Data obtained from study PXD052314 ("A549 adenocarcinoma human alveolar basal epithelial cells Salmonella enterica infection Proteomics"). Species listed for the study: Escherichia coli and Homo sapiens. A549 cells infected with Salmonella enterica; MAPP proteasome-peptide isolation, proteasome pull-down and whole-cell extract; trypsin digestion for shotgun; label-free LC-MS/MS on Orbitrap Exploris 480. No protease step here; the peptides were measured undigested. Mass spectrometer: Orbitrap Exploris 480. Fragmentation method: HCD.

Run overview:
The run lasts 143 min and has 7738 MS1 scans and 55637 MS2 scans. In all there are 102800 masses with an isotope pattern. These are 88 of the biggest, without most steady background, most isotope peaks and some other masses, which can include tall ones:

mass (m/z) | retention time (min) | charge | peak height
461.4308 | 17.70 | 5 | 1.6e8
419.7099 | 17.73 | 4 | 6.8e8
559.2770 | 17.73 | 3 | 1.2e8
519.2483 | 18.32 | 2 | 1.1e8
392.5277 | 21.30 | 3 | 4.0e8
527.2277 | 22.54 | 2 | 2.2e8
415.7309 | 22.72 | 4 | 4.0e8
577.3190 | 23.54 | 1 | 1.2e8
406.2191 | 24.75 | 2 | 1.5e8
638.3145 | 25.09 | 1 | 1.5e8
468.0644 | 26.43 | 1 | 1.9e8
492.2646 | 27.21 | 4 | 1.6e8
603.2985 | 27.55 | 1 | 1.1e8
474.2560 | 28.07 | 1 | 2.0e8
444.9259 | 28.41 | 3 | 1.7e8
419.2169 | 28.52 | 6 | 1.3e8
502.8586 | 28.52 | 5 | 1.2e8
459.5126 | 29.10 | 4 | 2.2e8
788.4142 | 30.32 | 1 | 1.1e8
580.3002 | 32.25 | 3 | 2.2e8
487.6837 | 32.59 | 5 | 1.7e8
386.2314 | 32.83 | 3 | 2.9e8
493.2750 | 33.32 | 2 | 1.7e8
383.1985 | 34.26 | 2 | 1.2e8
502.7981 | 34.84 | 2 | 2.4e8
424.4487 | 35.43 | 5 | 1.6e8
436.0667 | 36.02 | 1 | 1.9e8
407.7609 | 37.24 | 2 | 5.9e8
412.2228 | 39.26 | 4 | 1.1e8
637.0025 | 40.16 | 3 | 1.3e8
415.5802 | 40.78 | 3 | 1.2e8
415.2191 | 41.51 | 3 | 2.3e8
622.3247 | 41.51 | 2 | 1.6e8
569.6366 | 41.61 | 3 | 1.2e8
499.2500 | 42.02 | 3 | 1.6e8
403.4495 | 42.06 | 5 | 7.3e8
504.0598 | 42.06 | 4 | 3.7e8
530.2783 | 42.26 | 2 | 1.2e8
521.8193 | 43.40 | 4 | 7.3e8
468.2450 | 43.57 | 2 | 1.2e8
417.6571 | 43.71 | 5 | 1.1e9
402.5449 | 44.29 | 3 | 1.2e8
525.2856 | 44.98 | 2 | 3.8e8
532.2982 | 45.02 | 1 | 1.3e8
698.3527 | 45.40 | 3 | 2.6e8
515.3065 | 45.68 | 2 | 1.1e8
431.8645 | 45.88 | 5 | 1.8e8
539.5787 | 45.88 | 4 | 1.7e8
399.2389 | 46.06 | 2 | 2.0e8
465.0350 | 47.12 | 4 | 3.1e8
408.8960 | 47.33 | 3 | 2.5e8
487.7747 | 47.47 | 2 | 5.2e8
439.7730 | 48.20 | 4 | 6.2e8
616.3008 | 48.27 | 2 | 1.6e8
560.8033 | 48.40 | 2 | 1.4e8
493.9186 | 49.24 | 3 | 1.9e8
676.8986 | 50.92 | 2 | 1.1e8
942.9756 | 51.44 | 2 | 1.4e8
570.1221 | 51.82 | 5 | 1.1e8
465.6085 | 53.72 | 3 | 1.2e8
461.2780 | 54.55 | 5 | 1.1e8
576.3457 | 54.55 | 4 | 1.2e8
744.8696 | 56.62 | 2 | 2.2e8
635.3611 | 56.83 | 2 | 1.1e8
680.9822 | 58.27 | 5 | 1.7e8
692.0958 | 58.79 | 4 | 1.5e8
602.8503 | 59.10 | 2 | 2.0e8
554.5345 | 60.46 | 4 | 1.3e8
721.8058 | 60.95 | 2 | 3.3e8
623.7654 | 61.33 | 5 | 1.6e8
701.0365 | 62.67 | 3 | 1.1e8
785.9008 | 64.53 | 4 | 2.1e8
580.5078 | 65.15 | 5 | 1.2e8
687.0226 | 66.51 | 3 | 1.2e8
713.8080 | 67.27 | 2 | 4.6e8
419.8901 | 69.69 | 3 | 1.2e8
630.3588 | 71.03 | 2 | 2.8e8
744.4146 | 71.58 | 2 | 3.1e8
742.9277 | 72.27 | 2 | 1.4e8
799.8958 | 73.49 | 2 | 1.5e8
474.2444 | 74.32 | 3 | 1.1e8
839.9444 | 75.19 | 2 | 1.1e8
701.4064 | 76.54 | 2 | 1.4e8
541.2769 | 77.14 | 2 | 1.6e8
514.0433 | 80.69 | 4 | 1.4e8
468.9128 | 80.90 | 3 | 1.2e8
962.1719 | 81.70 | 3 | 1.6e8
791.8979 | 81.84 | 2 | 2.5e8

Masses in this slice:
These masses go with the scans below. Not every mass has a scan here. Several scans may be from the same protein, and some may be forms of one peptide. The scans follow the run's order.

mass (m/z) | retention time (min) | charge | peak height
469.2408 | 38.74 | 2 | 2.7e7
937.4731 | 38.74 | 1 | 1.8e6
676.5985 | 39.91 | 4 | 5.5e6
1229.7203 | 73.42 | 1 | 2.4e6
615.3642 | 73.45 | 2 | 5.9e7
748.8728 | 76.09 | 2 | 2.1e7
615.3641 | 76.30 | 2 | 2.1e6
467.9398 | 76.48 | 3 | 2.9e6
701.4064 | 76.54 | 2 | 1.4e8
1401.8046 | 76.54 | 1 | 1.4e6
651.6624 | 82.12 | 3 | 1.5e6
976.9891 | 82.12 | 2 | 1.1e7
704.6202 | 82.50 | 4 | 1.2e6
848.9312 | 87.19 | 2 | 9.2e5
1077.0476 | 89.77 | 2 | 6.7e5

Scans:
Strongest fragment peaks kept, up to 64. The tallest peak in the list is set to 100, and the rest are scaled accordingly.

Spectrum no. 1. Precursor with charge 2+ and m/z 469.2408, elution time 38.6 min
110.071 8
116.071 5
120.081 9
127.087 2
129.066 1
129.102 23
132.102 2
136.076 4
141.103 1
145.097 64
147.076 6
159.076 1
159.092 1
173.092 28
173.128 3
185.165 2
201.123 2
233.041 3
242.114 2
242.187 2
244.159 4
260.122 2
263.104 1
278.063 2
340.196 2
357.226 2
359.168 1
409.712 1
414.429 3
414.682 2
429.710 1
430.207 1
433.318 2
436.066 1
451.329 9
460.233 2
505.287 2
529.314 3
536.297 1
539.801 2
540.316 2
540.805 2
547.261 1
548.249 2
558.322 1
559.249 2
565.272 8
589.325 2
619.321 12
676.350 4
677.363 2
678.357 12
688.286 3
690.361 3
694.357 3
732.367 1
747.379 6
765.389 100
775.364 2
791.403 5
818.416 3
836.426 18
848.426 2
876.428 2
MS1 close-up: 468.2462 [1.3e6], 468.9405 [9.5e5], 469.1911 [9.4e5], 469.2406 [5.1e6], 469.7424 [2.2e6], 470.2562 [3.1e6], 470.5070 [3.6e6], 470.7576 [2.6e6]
Match: TASLRFDGA (0.99)
Interpreted peaks: {"y(7)": 765.389, "a(2)": 145.097, "b(2)": 173.092, "y(8)": 836.426, "y(6)": 678.357, "immonium F": 120.081, "y(5)": 565.272, "y(2)": 147.076, "y(7)-H2O": 747.379, "b(7)": 791.403, "int(SL-CO)": 173.128, "y(8)-H2O": 818.416, "b(5)": 529.314, "b(3)": 260.122, "b(3)-H2O": 242.114, "b(8)": 848.426, "int(SLR)": 357.226, "precursor-H2O^2": 460.233, "int(SL)": 201.123, "y(5)-NH3": 548.249, "y(2)-H2O": 129.066, "y(5)-H2O": 547.261, "int(FD)": 263.104, "int(AS)": 159.076, "y(8)-H2O^2": 409.712}

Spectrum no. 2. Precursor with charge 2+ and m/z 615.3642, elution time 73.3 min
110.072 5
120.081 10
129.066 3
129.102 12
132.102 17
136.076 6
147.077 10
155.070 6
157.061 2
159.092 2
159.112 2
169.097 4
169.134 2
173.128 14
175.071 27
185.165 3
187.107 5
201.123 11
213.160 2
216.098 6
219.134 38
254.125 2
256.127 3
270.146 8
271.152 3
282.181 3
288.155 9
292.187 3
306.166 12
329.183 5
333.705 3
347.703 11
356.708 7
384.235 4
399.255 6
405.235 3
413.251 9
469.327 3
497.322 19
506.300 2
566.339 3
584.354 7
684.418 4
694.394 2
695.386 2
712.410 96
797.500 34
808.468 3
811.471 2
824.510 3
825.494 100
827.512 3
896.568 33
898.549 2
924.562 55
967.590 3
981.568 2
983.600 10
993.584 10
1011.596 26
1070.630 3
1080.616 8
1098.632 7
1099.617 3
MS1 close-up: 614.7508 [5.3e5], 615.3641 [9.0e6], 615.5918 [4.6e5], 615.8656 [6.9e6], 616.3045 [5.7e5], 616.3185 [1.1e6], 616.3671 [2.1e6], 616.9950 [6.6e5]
Match: NRLISQIVSSI (0.99)
Interpreted peaks: {"b(7)": 825.494, "b(6)": 712.410, "b(8)": 924.562, "y(2)": 219.134, "a(7)": 797.500, "a(8)": 896.568, "int(SS)": 175.071, "b(9)": 1011.596, "b(4)": 497.322, "y(1)": 132.102, "y(3)": 306.166, "b(6)-H2O^2": 347.703, "y(2)-H2O": 201.123, "int(SS-CO)": 147.077, "a(9)": 983.600, "b(9)-H2O": 993.584, "y(3)-H2O": 288.155, "b(7)^2": 413.251, "b(10)-H2O": 1080.616, "b(10)": 1098.632, "b(5)": 584.354, "b(6)^2": 356.708, "int(SQ)": 216.098, "int(VS)": 187.107, "int(ISQ)": 329.183, "a(6)": 684.418, "int(VS-H2O)": 169.097, "b(3)": 384.235, "a(4)": 469.327, "y(4)": 405.235, "b(7)-NH3": 808.468, "b(2)": 271.152, "a(10)": 1070.630, "int(IV-CO)": 185.165, "b(5)-H2O": 566.339, "int(SS-H2O)": 157.061, "int(VS-CO)": 159.112, "b(6)-NH3": 695.386, "int(IV)": 213.160, "b(6)-H2O": 694.394, "b(9)^2": 506.300, "b(2)-NH3": 254.125}

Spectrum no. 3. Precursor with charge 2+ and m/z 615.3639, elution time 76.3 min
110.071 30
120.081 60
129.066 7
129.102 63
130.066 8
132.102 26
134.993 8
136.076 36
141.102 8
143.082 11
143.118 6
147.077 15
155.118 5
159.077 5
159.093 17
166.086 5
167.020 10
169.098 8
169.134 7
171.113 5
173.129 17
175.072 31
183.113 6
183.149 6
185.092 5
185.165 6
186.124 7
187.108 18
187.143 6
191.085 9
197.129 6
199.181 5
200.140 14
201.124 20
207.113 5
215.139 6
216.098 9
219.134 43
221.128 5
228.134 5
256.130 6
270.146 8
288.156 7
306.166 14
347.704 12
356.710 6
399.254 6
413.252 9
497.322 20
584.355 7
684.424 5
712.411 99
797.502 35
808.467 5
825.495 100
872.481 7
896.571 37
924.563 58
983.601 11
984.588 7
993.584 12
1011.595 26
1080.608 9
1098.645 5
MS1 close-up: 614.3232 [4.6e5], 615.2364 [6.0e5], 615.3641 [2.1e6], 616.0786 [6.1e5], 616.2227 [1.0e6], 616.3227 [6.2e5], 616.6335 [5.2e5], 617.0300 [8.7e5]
Same precursor as scan 2, but 3 min later. Shared peaks include scan 2's b(6)^2, b(7), b(7)^2, b(8), b(9), y(1), y(2) and y(3).
Match: NRLISQIVSSI (0.98)
Interpreted peaks: {"b(7)": 825.495, "b(6)": 712.411, "b(8)": 924.563, "y(2)": 219.134, "a(8)": 896.571, "a(7)": 797.502, "int(SS)": 175.072, "b(9)": 1011.595, "y(1)": 132.102, "b(4)": 497.322, "y(2)-H2O": 201.124, "int(VS)": 187.108, "int(SS-CO)": 147.077, "y(3)": 306.166, "b(6)-H2O^2": 347.704, "b(9)-H2O": 993.584, "a(9)": 983.601, "b(10)-H2O": 1080.608, "int(SQ)": 216.098, "b(7)^2": 413.252, "int(VS-H2O)": 169.098, "y(3)-H2O": 288.156, "b(5)": 584.355, "b(6)^2": 356.710, "b(7)-NH3": 808.467}

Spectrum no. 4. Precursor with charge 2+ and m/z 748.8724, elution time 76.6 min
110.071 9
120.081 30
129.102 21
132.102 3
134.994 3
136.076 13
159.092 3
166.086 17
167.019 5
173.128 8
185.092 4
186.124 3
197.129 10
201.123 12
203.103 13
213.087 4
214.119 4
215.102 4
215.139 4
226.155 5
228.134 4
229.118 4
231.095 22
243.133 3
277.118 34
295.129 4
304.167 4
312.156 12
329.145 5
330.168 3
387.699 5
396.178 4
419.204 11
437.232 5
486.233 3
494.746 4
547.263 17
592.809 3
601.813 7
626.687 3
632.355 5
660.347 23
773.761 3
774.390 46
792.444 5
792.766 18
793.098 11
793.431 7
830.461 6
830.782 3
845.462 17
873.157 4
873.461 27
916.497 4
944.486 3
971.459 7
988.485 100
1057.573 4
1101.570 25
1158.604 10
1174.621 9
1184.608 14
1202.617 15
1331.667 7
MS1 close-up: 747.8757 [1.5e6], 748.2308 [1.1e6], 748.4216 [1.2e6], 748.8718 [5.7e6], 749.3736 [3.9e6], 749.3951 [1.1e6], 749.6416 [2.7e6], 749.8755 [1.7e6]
Match: RFDGALNVDLTEF (0.99)
Interpreted peaks: {"b(9)": 988.485, "b(7)": 774.390, "y(2)-H2O": 277.118, "immonium F": 120.081, "b(8)": 873.461, "b(10)": 1101.570, "b(6)": 660.347, "b(5)": 547.263, "y(1)": 166.086, "a(8)": 845.462, "b(11)": 1202.617, "b(11)-H2O": 1184.608, "int(DLT-H2O)": 312.156, "int(DL-CO)": 201.123, "b(3)": 419.204, "int(LT-H2O)": 197.129, "a(11)": 1174.621, "b(12)": 1331.667, "b(11)^2": 601.813, "b(9)-NH3": 971.459, "b(8)^2": 437.232, "a(6)": 632.355, "int(NVD)": 329.145, "b(7)^2": 387.699, "int(VD)": 215.102, "y(3)": 396.178, "int(LN)": 228.134, "int(LT)": 215.139, "int(DL)": 229.118, "y(2)": 295.129, "b(9)^2": 494.746, "int(NV)": 214.119, "int(NV-CO)": 186.124, "b(9)-NH3^2": 486.233, "int(DLT)": 330.168, "b(11)-H2O^2": 592.809}

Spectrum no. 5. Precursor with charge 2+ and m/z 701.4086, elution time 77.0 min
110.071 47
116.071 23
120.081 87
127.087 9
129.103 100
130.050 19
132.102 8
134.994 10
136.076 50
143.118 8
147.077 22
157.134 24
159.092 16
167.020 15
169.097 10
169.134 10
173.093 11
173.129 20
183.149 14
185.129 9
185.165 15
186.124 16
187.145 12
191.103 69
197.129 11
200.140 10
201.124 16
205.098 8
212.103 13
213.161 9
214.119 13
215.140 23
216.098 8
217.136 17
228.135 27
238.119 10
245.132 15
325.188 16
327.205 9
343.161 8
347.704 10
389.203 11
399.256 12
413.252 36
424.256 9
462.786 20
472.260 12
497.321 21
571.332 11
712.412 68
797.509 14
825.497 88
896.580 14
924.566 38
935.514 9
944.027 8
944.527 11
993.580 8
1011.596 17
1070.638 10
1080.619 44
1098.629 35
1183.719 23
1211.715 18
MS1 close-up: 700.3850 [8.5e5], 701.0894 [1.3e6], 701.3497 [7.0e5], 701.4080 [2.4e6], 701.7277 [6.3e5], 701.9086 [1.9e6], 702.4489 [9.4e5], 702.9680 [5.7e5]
Compared with scan 2, the neutral mass is about 172.09 Da heavier. Recurring here: that scan's b(4), b(6), b(7), b(7)^2, b(8), b(9) and b(10).
Match: NRLISQIVSSITA (0.99)
Interpreted peaks: {"b(7)": 825.497, "y(2)": 191.103, "b(6)": 712.412, "b(10)-H2O": 1080.619, "b(8)": 924.566, "b(7)^2": 413.252, "b(10)": 1098.629, "a(11)": 1183.719, "b(4)": 497.321, "b(8)^2": 462.786, "b(11)": 1211.715, "b(9)": 1011.596, "y(2)-H2O": 173.093, "int(SSIT)": 389.203, "b(6)-H2O^2": 347.704, "a(10)": 1070.638, "b(9)-H2O": 993.580}

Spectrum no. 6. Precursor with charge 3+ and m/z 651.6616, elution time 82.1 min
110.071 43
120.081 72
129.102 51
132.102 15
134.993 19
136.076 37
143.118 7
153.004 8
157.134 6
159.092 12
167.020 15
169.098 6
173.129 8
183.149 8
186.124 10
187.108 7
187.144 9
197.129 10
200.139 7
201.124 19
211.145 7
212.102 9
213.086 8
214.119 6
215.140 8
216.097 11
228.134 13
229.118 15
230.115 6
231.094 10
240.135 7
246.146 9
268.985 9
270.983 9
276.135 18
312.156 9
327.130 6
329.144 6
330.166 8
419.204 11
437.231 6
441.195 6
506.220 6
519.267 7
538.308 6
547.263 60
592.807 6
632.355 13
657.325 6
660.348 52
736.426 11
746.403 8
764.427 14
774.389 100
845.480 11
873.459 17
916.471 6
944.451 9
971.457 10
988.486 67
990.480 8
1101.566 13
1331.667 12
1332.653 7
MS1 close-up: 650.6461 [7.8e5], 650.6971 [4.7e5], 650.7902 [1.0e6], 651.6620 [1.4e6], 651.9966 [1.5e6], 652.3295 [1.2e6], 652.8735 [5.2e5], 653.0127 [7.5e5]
Against scan 4, this peptide measures about 456.23 Da heavier. Recurring here: scan 4's b(5), b(6), b(7), b(8), b(8)^2, b(9), b(10) and b(12).
Match: RFDGALNVDLTEFQTNL (0.99)
Interpreted peaks: {"b(7)": 774.389, "immonium F": 120.081, "b(9)": 988.486, "b(5)": 547.263, "b(6)": 660.348, "int(FQ)": 276.135, "b(8)": 873.459, "y(1)": 132.102, "y(2)-NH3": 229.118, "b(10)": 1101.566, "y(2)-H2O": 228.134, "a(6)": 632.355, "b(12)": 1331.667, "int(TN)": 216.097, "b(3)": 419.204, "b(9)-NH3": 971.457, "int(LT-H2O)": 197.129, "int(NV-CO)": 186.124, "int(LT-CO)": 187.144, "y(2)": 246.146, "int(QT-H2O)": 212.102, "int(LT)": 215.140, "y(3)-NH3": 330.166, "a(5)": 519.267, "b(12)-H2O^2": 657.325, "int(NV)": 214.119, "int(QT)": 230.115, "int(NVD)": 329.144, "b(8)^2": 437.231, "b(11)-H2O^2": 592.807}

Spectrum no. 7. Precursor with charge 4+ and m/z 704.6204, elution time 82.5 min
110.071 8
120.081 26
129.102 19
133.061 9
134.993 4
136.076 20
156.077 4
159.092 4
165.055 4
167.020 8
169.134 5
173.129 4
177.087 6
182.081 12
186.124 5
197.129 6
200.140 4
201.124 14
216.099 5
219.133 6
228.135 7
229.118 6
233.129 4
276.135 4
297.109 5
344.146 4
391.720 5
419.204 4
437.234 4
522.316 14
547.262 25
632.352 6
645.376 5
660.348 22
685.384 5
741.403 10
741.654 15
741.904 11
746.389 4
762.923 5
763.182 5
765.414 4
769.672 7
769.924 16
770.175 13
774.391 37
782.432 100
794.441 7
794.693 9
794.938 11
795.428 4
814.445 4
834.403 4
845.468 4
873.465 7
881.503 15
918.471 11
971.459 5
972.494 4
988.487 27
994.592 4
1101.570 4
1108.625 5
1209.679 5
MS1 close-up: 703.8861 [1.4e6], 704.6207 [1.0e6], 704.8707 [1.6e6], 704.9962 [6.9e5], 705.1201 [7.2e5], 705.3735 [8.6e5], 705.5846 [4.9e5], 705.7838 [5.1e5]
Against scan 6, the neutral mass is about 862.49 Da heavier. Recurring here: scan 6's b(3), b(5), b(6), b(7), b(8), b(8)^2, b(9) and b(10). Shifted by that mass: that scan's y(1) to 994.592 (y(8) here), y(2) to 1108.625 (y(9) here).
Match: RFDGALNVDLTEFQTNLVPYPRIH (0.99)
Interpreted peaks: {"y(6)": 782.432, "b(7)": 774.391, "b(9)": 988.487, "immonium F": 120.081, "b(5)": 547.262, "b(6)": 660.348, "immonium Y": 136.076, "y(7)": 881.503, "y(4)": 522.316, "int(DL-CO)": 201.124, "immonium H": 110.071, "b(8)": 873.465, "int(LN)": 228.135, "int(DL)": 229.118, "int(VP)": 197.129, "a(6)": 632.352, "y(10)": 1209.679, "y(6)^2": 391.720, "int(VP-CO)": 169.134, "y(9)": 1108.625, "b(9)-NH3": 971.459, "int(TN)": 216.099, "y(5)": 685.384, "y(8)": 994.592, "b(10)": 1101.570, "int(FQ)": 276.135, "y(6)-NH3": 765.414, "y(1)": 156.077, "b(3)": 419.204, "b(8)^2": 437.234, "a(8)": 845.468, "int(LN-CO)": 200.140}

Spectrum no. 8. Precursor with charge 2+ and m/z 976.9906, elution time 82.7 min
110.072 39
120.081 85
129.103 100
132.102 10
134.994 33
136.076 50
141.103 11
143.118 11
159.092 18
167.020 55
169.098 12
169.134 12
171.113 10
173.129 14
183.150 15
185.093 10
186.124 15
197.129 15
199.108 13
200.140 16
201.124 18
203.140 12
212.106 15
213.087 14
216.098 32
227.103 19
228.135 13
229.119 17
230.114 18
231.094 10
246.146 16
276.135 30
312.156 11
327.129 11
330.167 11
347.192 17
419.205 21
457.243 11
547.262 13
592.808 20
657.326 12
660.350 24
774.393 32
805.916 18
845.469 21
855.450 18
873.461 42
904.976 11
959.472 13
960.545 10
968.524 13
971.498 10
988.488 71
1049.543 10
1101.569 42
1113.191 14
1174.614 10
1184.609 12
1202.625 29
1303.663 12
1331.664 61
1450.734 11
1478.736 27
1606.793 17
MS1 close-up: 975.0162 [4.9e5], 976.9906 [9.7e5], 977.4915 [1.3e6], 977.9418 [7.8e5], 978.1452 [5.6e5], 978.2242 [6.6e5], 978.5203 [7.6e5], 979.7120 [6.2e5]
Same neutral mass as scan 6, in a different charge state. The peaks in common include scan 6's b(6), b(7), b(8), b(9), b(10), b(12), y(1) and y(2).
Match: RFDGALNVDLTEFQTNL (0.99)
Interpreted peaks: {"immonium F": 120.081, "b(9)": 988.488, "b(12)": 1331.664, "b(10)": 1101.569, "b(8)": 873.461, "b(7)": 774.393, "int(TN)": 216.098, "int(FQ)": 276.135, "b(11)": 1202.625, "b(13)": 1478.736, "b(6)": 660.350, "b(3)": 419.205, "a(8)": 845.469, "b(11)-H2O^2": 592.808, "int(QT)": 230.114, "b(8)-H2O": 855.450, "y(2)-NH3": 229.119, "b(14)": 1606.793, "y(3)": 347.192, "y(2)": 246.146, "int(QT-H2O)": 212.106, "y(2)-H2O": 228.135, "b(5)": 547.262, "b(12)-H2O^2": 657.326, "a(12)": 1303.663, "b(11)-H2O": 1184.609, "y(3)-NH3": 330.167, "a(13)": 1450.734, "y(4)-H2O": 457.243, "y(1)": 132.102}

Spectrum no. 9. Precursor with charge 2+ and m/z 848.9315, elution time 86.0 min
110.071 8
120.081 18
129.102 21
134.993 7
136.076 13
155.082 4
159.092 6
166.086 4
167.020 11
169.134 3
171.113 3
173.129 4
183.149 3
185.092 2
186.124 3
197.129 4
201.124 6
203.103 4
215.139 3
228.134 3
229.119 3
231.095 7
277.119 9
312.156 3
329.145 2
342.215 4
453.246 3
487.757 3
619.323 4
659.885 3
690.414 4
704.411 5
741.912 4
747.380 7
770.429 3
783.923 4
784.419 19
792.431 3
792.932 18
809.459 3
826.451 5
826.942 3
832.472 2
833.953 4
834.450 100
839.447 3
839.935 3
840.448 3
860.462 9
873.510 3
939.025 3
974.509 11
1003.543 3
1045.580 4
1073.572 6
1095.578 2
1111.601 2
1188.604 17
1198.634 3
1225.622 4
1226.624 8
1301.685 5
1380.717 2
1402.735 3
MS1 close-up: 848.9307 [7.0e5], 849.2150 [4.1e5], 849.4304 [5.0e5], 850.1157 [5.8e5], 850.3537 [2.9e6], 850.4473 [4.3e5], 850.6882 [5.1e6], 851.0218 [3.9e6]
Compared with scan 4, this peptide measures about 200.12 Da heavier. Recurring here: that scan's y(1). Moved by the same mass, divided by the ion's charge: that scan's b(3) to 619.323 (b(5) here), b(5) to 747.380 (b(7) here), b(6) to 860.462 (b(8) here), b(7) to 974.509 (b(9) here), b(7)^2 to 487.757 (b(9)^2 here).
Match: SLRFDGALNVDLTEF (0.99)
Interpreted peaks: {"immonium F": 120.081, "b(11)": 1188.604, "b(9)": 974.509, "y(2)-H2O": 277.119, "b(8)": 860.462, "b(7)": 747.380, "b(10)": 1073.572, "b(2)": 201.124, "b(12)": 1301.685, "y(1)": 166.086, "a(10)": 1045.580, "b(5)": 619.323, "a(2)": 173.129, "b(9)^2": 487.757, "b(13)": 1402.735, "int(NVD)": 329.145, "a(8)": 832.472}

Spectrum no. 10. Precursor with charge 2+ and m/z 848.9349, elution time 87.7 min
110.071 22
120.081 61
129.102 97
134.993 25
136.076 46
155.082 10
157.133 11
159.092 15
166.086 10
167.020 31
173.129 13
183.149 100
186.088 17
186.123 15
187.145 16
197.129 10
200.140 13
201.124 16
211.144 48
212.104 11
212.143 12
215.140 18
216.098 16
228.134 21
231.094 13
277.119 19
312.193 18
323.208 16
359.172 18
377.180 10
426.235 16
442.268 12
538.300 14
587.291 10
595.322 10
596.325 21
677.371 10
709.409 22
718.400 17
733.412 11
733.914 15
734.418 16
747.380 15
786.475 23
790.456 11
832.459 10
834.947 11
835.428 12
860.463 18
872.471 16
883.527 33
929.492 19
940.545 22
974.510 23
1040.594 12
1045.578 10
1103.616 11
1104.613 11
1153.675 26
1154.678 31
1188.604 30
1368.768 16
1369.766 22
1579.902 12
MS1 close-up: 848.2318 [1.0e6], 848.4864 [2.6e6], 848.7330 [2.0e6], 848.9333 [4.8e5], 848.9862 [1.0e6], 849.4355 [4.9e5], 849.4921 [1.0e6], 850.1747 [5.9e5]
Same precursor as scan 9, but 2 min later. The peaks in common include that scan's b(2), b(7), b(8), b(9), b(11) and y(1).
Match: SLRFDGALNVDLTEF (0.90)
Interpreted peaks: {"immonium F": 120.081, "b(11)": 1188.604, "b(9)": 974.510, "y(2)-H2O": 277.119, "b(8)": 860.463, "b(2)": 201.124, "b(7)": 747.380, "a(2)": 173.129, "y(1)": 166.086}

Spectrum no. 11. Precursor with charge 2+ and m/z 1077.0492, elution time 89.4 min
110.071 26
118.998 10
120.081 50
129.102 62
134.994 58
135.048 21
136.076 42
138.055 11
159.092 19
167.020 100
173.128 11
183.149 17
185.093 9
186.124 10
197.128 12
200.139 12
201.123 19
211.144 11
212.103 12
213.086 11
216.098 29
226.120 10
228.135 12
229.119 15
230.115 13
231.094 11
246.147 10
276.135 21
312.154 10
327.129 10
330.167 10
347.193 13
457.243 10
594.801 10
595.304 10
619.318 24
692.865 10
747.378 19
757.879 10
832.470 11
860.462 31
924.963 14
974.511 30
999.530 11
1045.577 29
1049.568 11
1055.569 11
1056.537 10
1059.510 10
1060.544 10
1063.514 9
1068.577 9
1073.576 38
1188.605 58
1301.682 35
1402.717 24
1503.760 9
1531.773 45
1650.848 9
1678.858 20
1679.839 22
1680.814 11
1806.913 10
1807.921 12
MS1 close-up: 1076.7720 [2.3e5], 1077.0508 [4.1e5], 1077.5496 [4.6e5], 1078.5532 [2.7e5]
Compared with scan 8, the neutral mass is about 200.12 Da heavier. Shared peaks include scan 8's y(2) and y(3). Moved by the same mass: that scan's b(3) to 619.318 (b(5) here), b(5) to 747.378 (b(7) here), b(6) to 860.462 (b(8) here), b(7) to 974.511 (b(9) here), b(8) to 1073.576 (b(10) here).
Match: SLRFDGALNVDLTEFQTNL (0.99)
Interpreted peaks: {"b(11)": 1188.605, "immonium F": 120.081, "b(14)": 1531.773, "b(10)": 1073.576, "b(12)": 1301.682, "b(8)": 860.462, "b(9)": 974.511, "a(10)": 1045.577, "int(TN)": 216.098, "b(5)": 619.318, "b(13)": 1402.717, "int(FQ)": 276.135, "b(15)": 1678.858, "b(2)": 201.123, "b(7)": 747.378, "y(2)-NH3": 229.119, "int(QT)": 230.115, "y(3)": 347.193, "y(2)-H2O": 228.135, "b(16)+i": 1807.921, "int(QT-H2O)": 212.103, "a(2)": 173.128, "b(10)-H2O": 1055.569, "a(8)": 832.470, "b(11)^2+i": 595.304, "b(11)^2": 594.801, "y(2)": 246.147, "b(13)-H2O^2": 692.865, "b(16)": 1806.913, "y(4)-H2O": 457.243, "b(10)-NH3": 1056.537, "y(3)-NH3": 330.167, "b(14)-NH3^2": 757.879, "a(15)": 1650.848}

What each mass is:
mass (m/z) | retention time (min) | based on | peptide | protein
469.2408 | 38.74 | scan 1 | TASLRFDGA | TUBA1B (or a close relative)
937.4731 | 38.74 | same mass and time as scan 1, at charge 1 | TASLRFDGA | TUBA1B (or a close relative)
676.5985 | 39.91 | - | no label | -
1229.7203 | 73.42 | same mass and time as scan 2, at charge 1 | NRLISQIVSSI | TUBA1B (or a close relative)
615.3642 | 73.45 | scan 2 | NRLISQIVSSI | TUBA1B (or a close relative)
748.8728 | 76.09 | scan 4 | RFDGALNVDLTEF | TUBA1B (or a close relative)
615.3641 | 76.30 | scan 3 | NRLISQIVSSI | TUBA1B (or a close relative)
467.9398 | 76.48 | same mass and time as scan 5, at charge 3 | NRLISQIVSSITA | TUBA1B (or a close relative)
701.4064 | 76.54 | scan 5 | NRLISQIVSSITA | TUBA1B (or a close relative)
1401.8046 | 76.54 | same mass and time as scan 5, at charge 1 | NRLISQIVSSITA | TUBA1B (or a close relative)
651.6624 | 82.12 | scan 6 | RFDGALNVDLTEFQTNL | TUBA1B (or a close relative)
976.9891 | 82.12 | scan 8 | RFDGALNVDLTEFQTNL | TUBA1B (or a close relative)
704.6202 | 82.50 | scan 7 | RFDGALNVDLTEFQTNLVPYPRIH | TUBA1B (or a close relative)
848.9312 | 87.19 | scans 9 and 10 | SLRFDGALNVDLTEF | TUBA1B (or a close relative)
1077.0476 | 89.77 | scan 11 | SLRFDGALNVDLTEFQTNL | TUBA1B (or a close relative)

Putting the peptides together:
- Scans 1, 2, 3, 4, 5, 6, 7, 8, 9, 10 and 11: 8 peptides of Tubulin alpha-1B chain (TUBA1B, P68363). These scans cover residues 228-266 of its 451 residues. Each could also come from a close relative.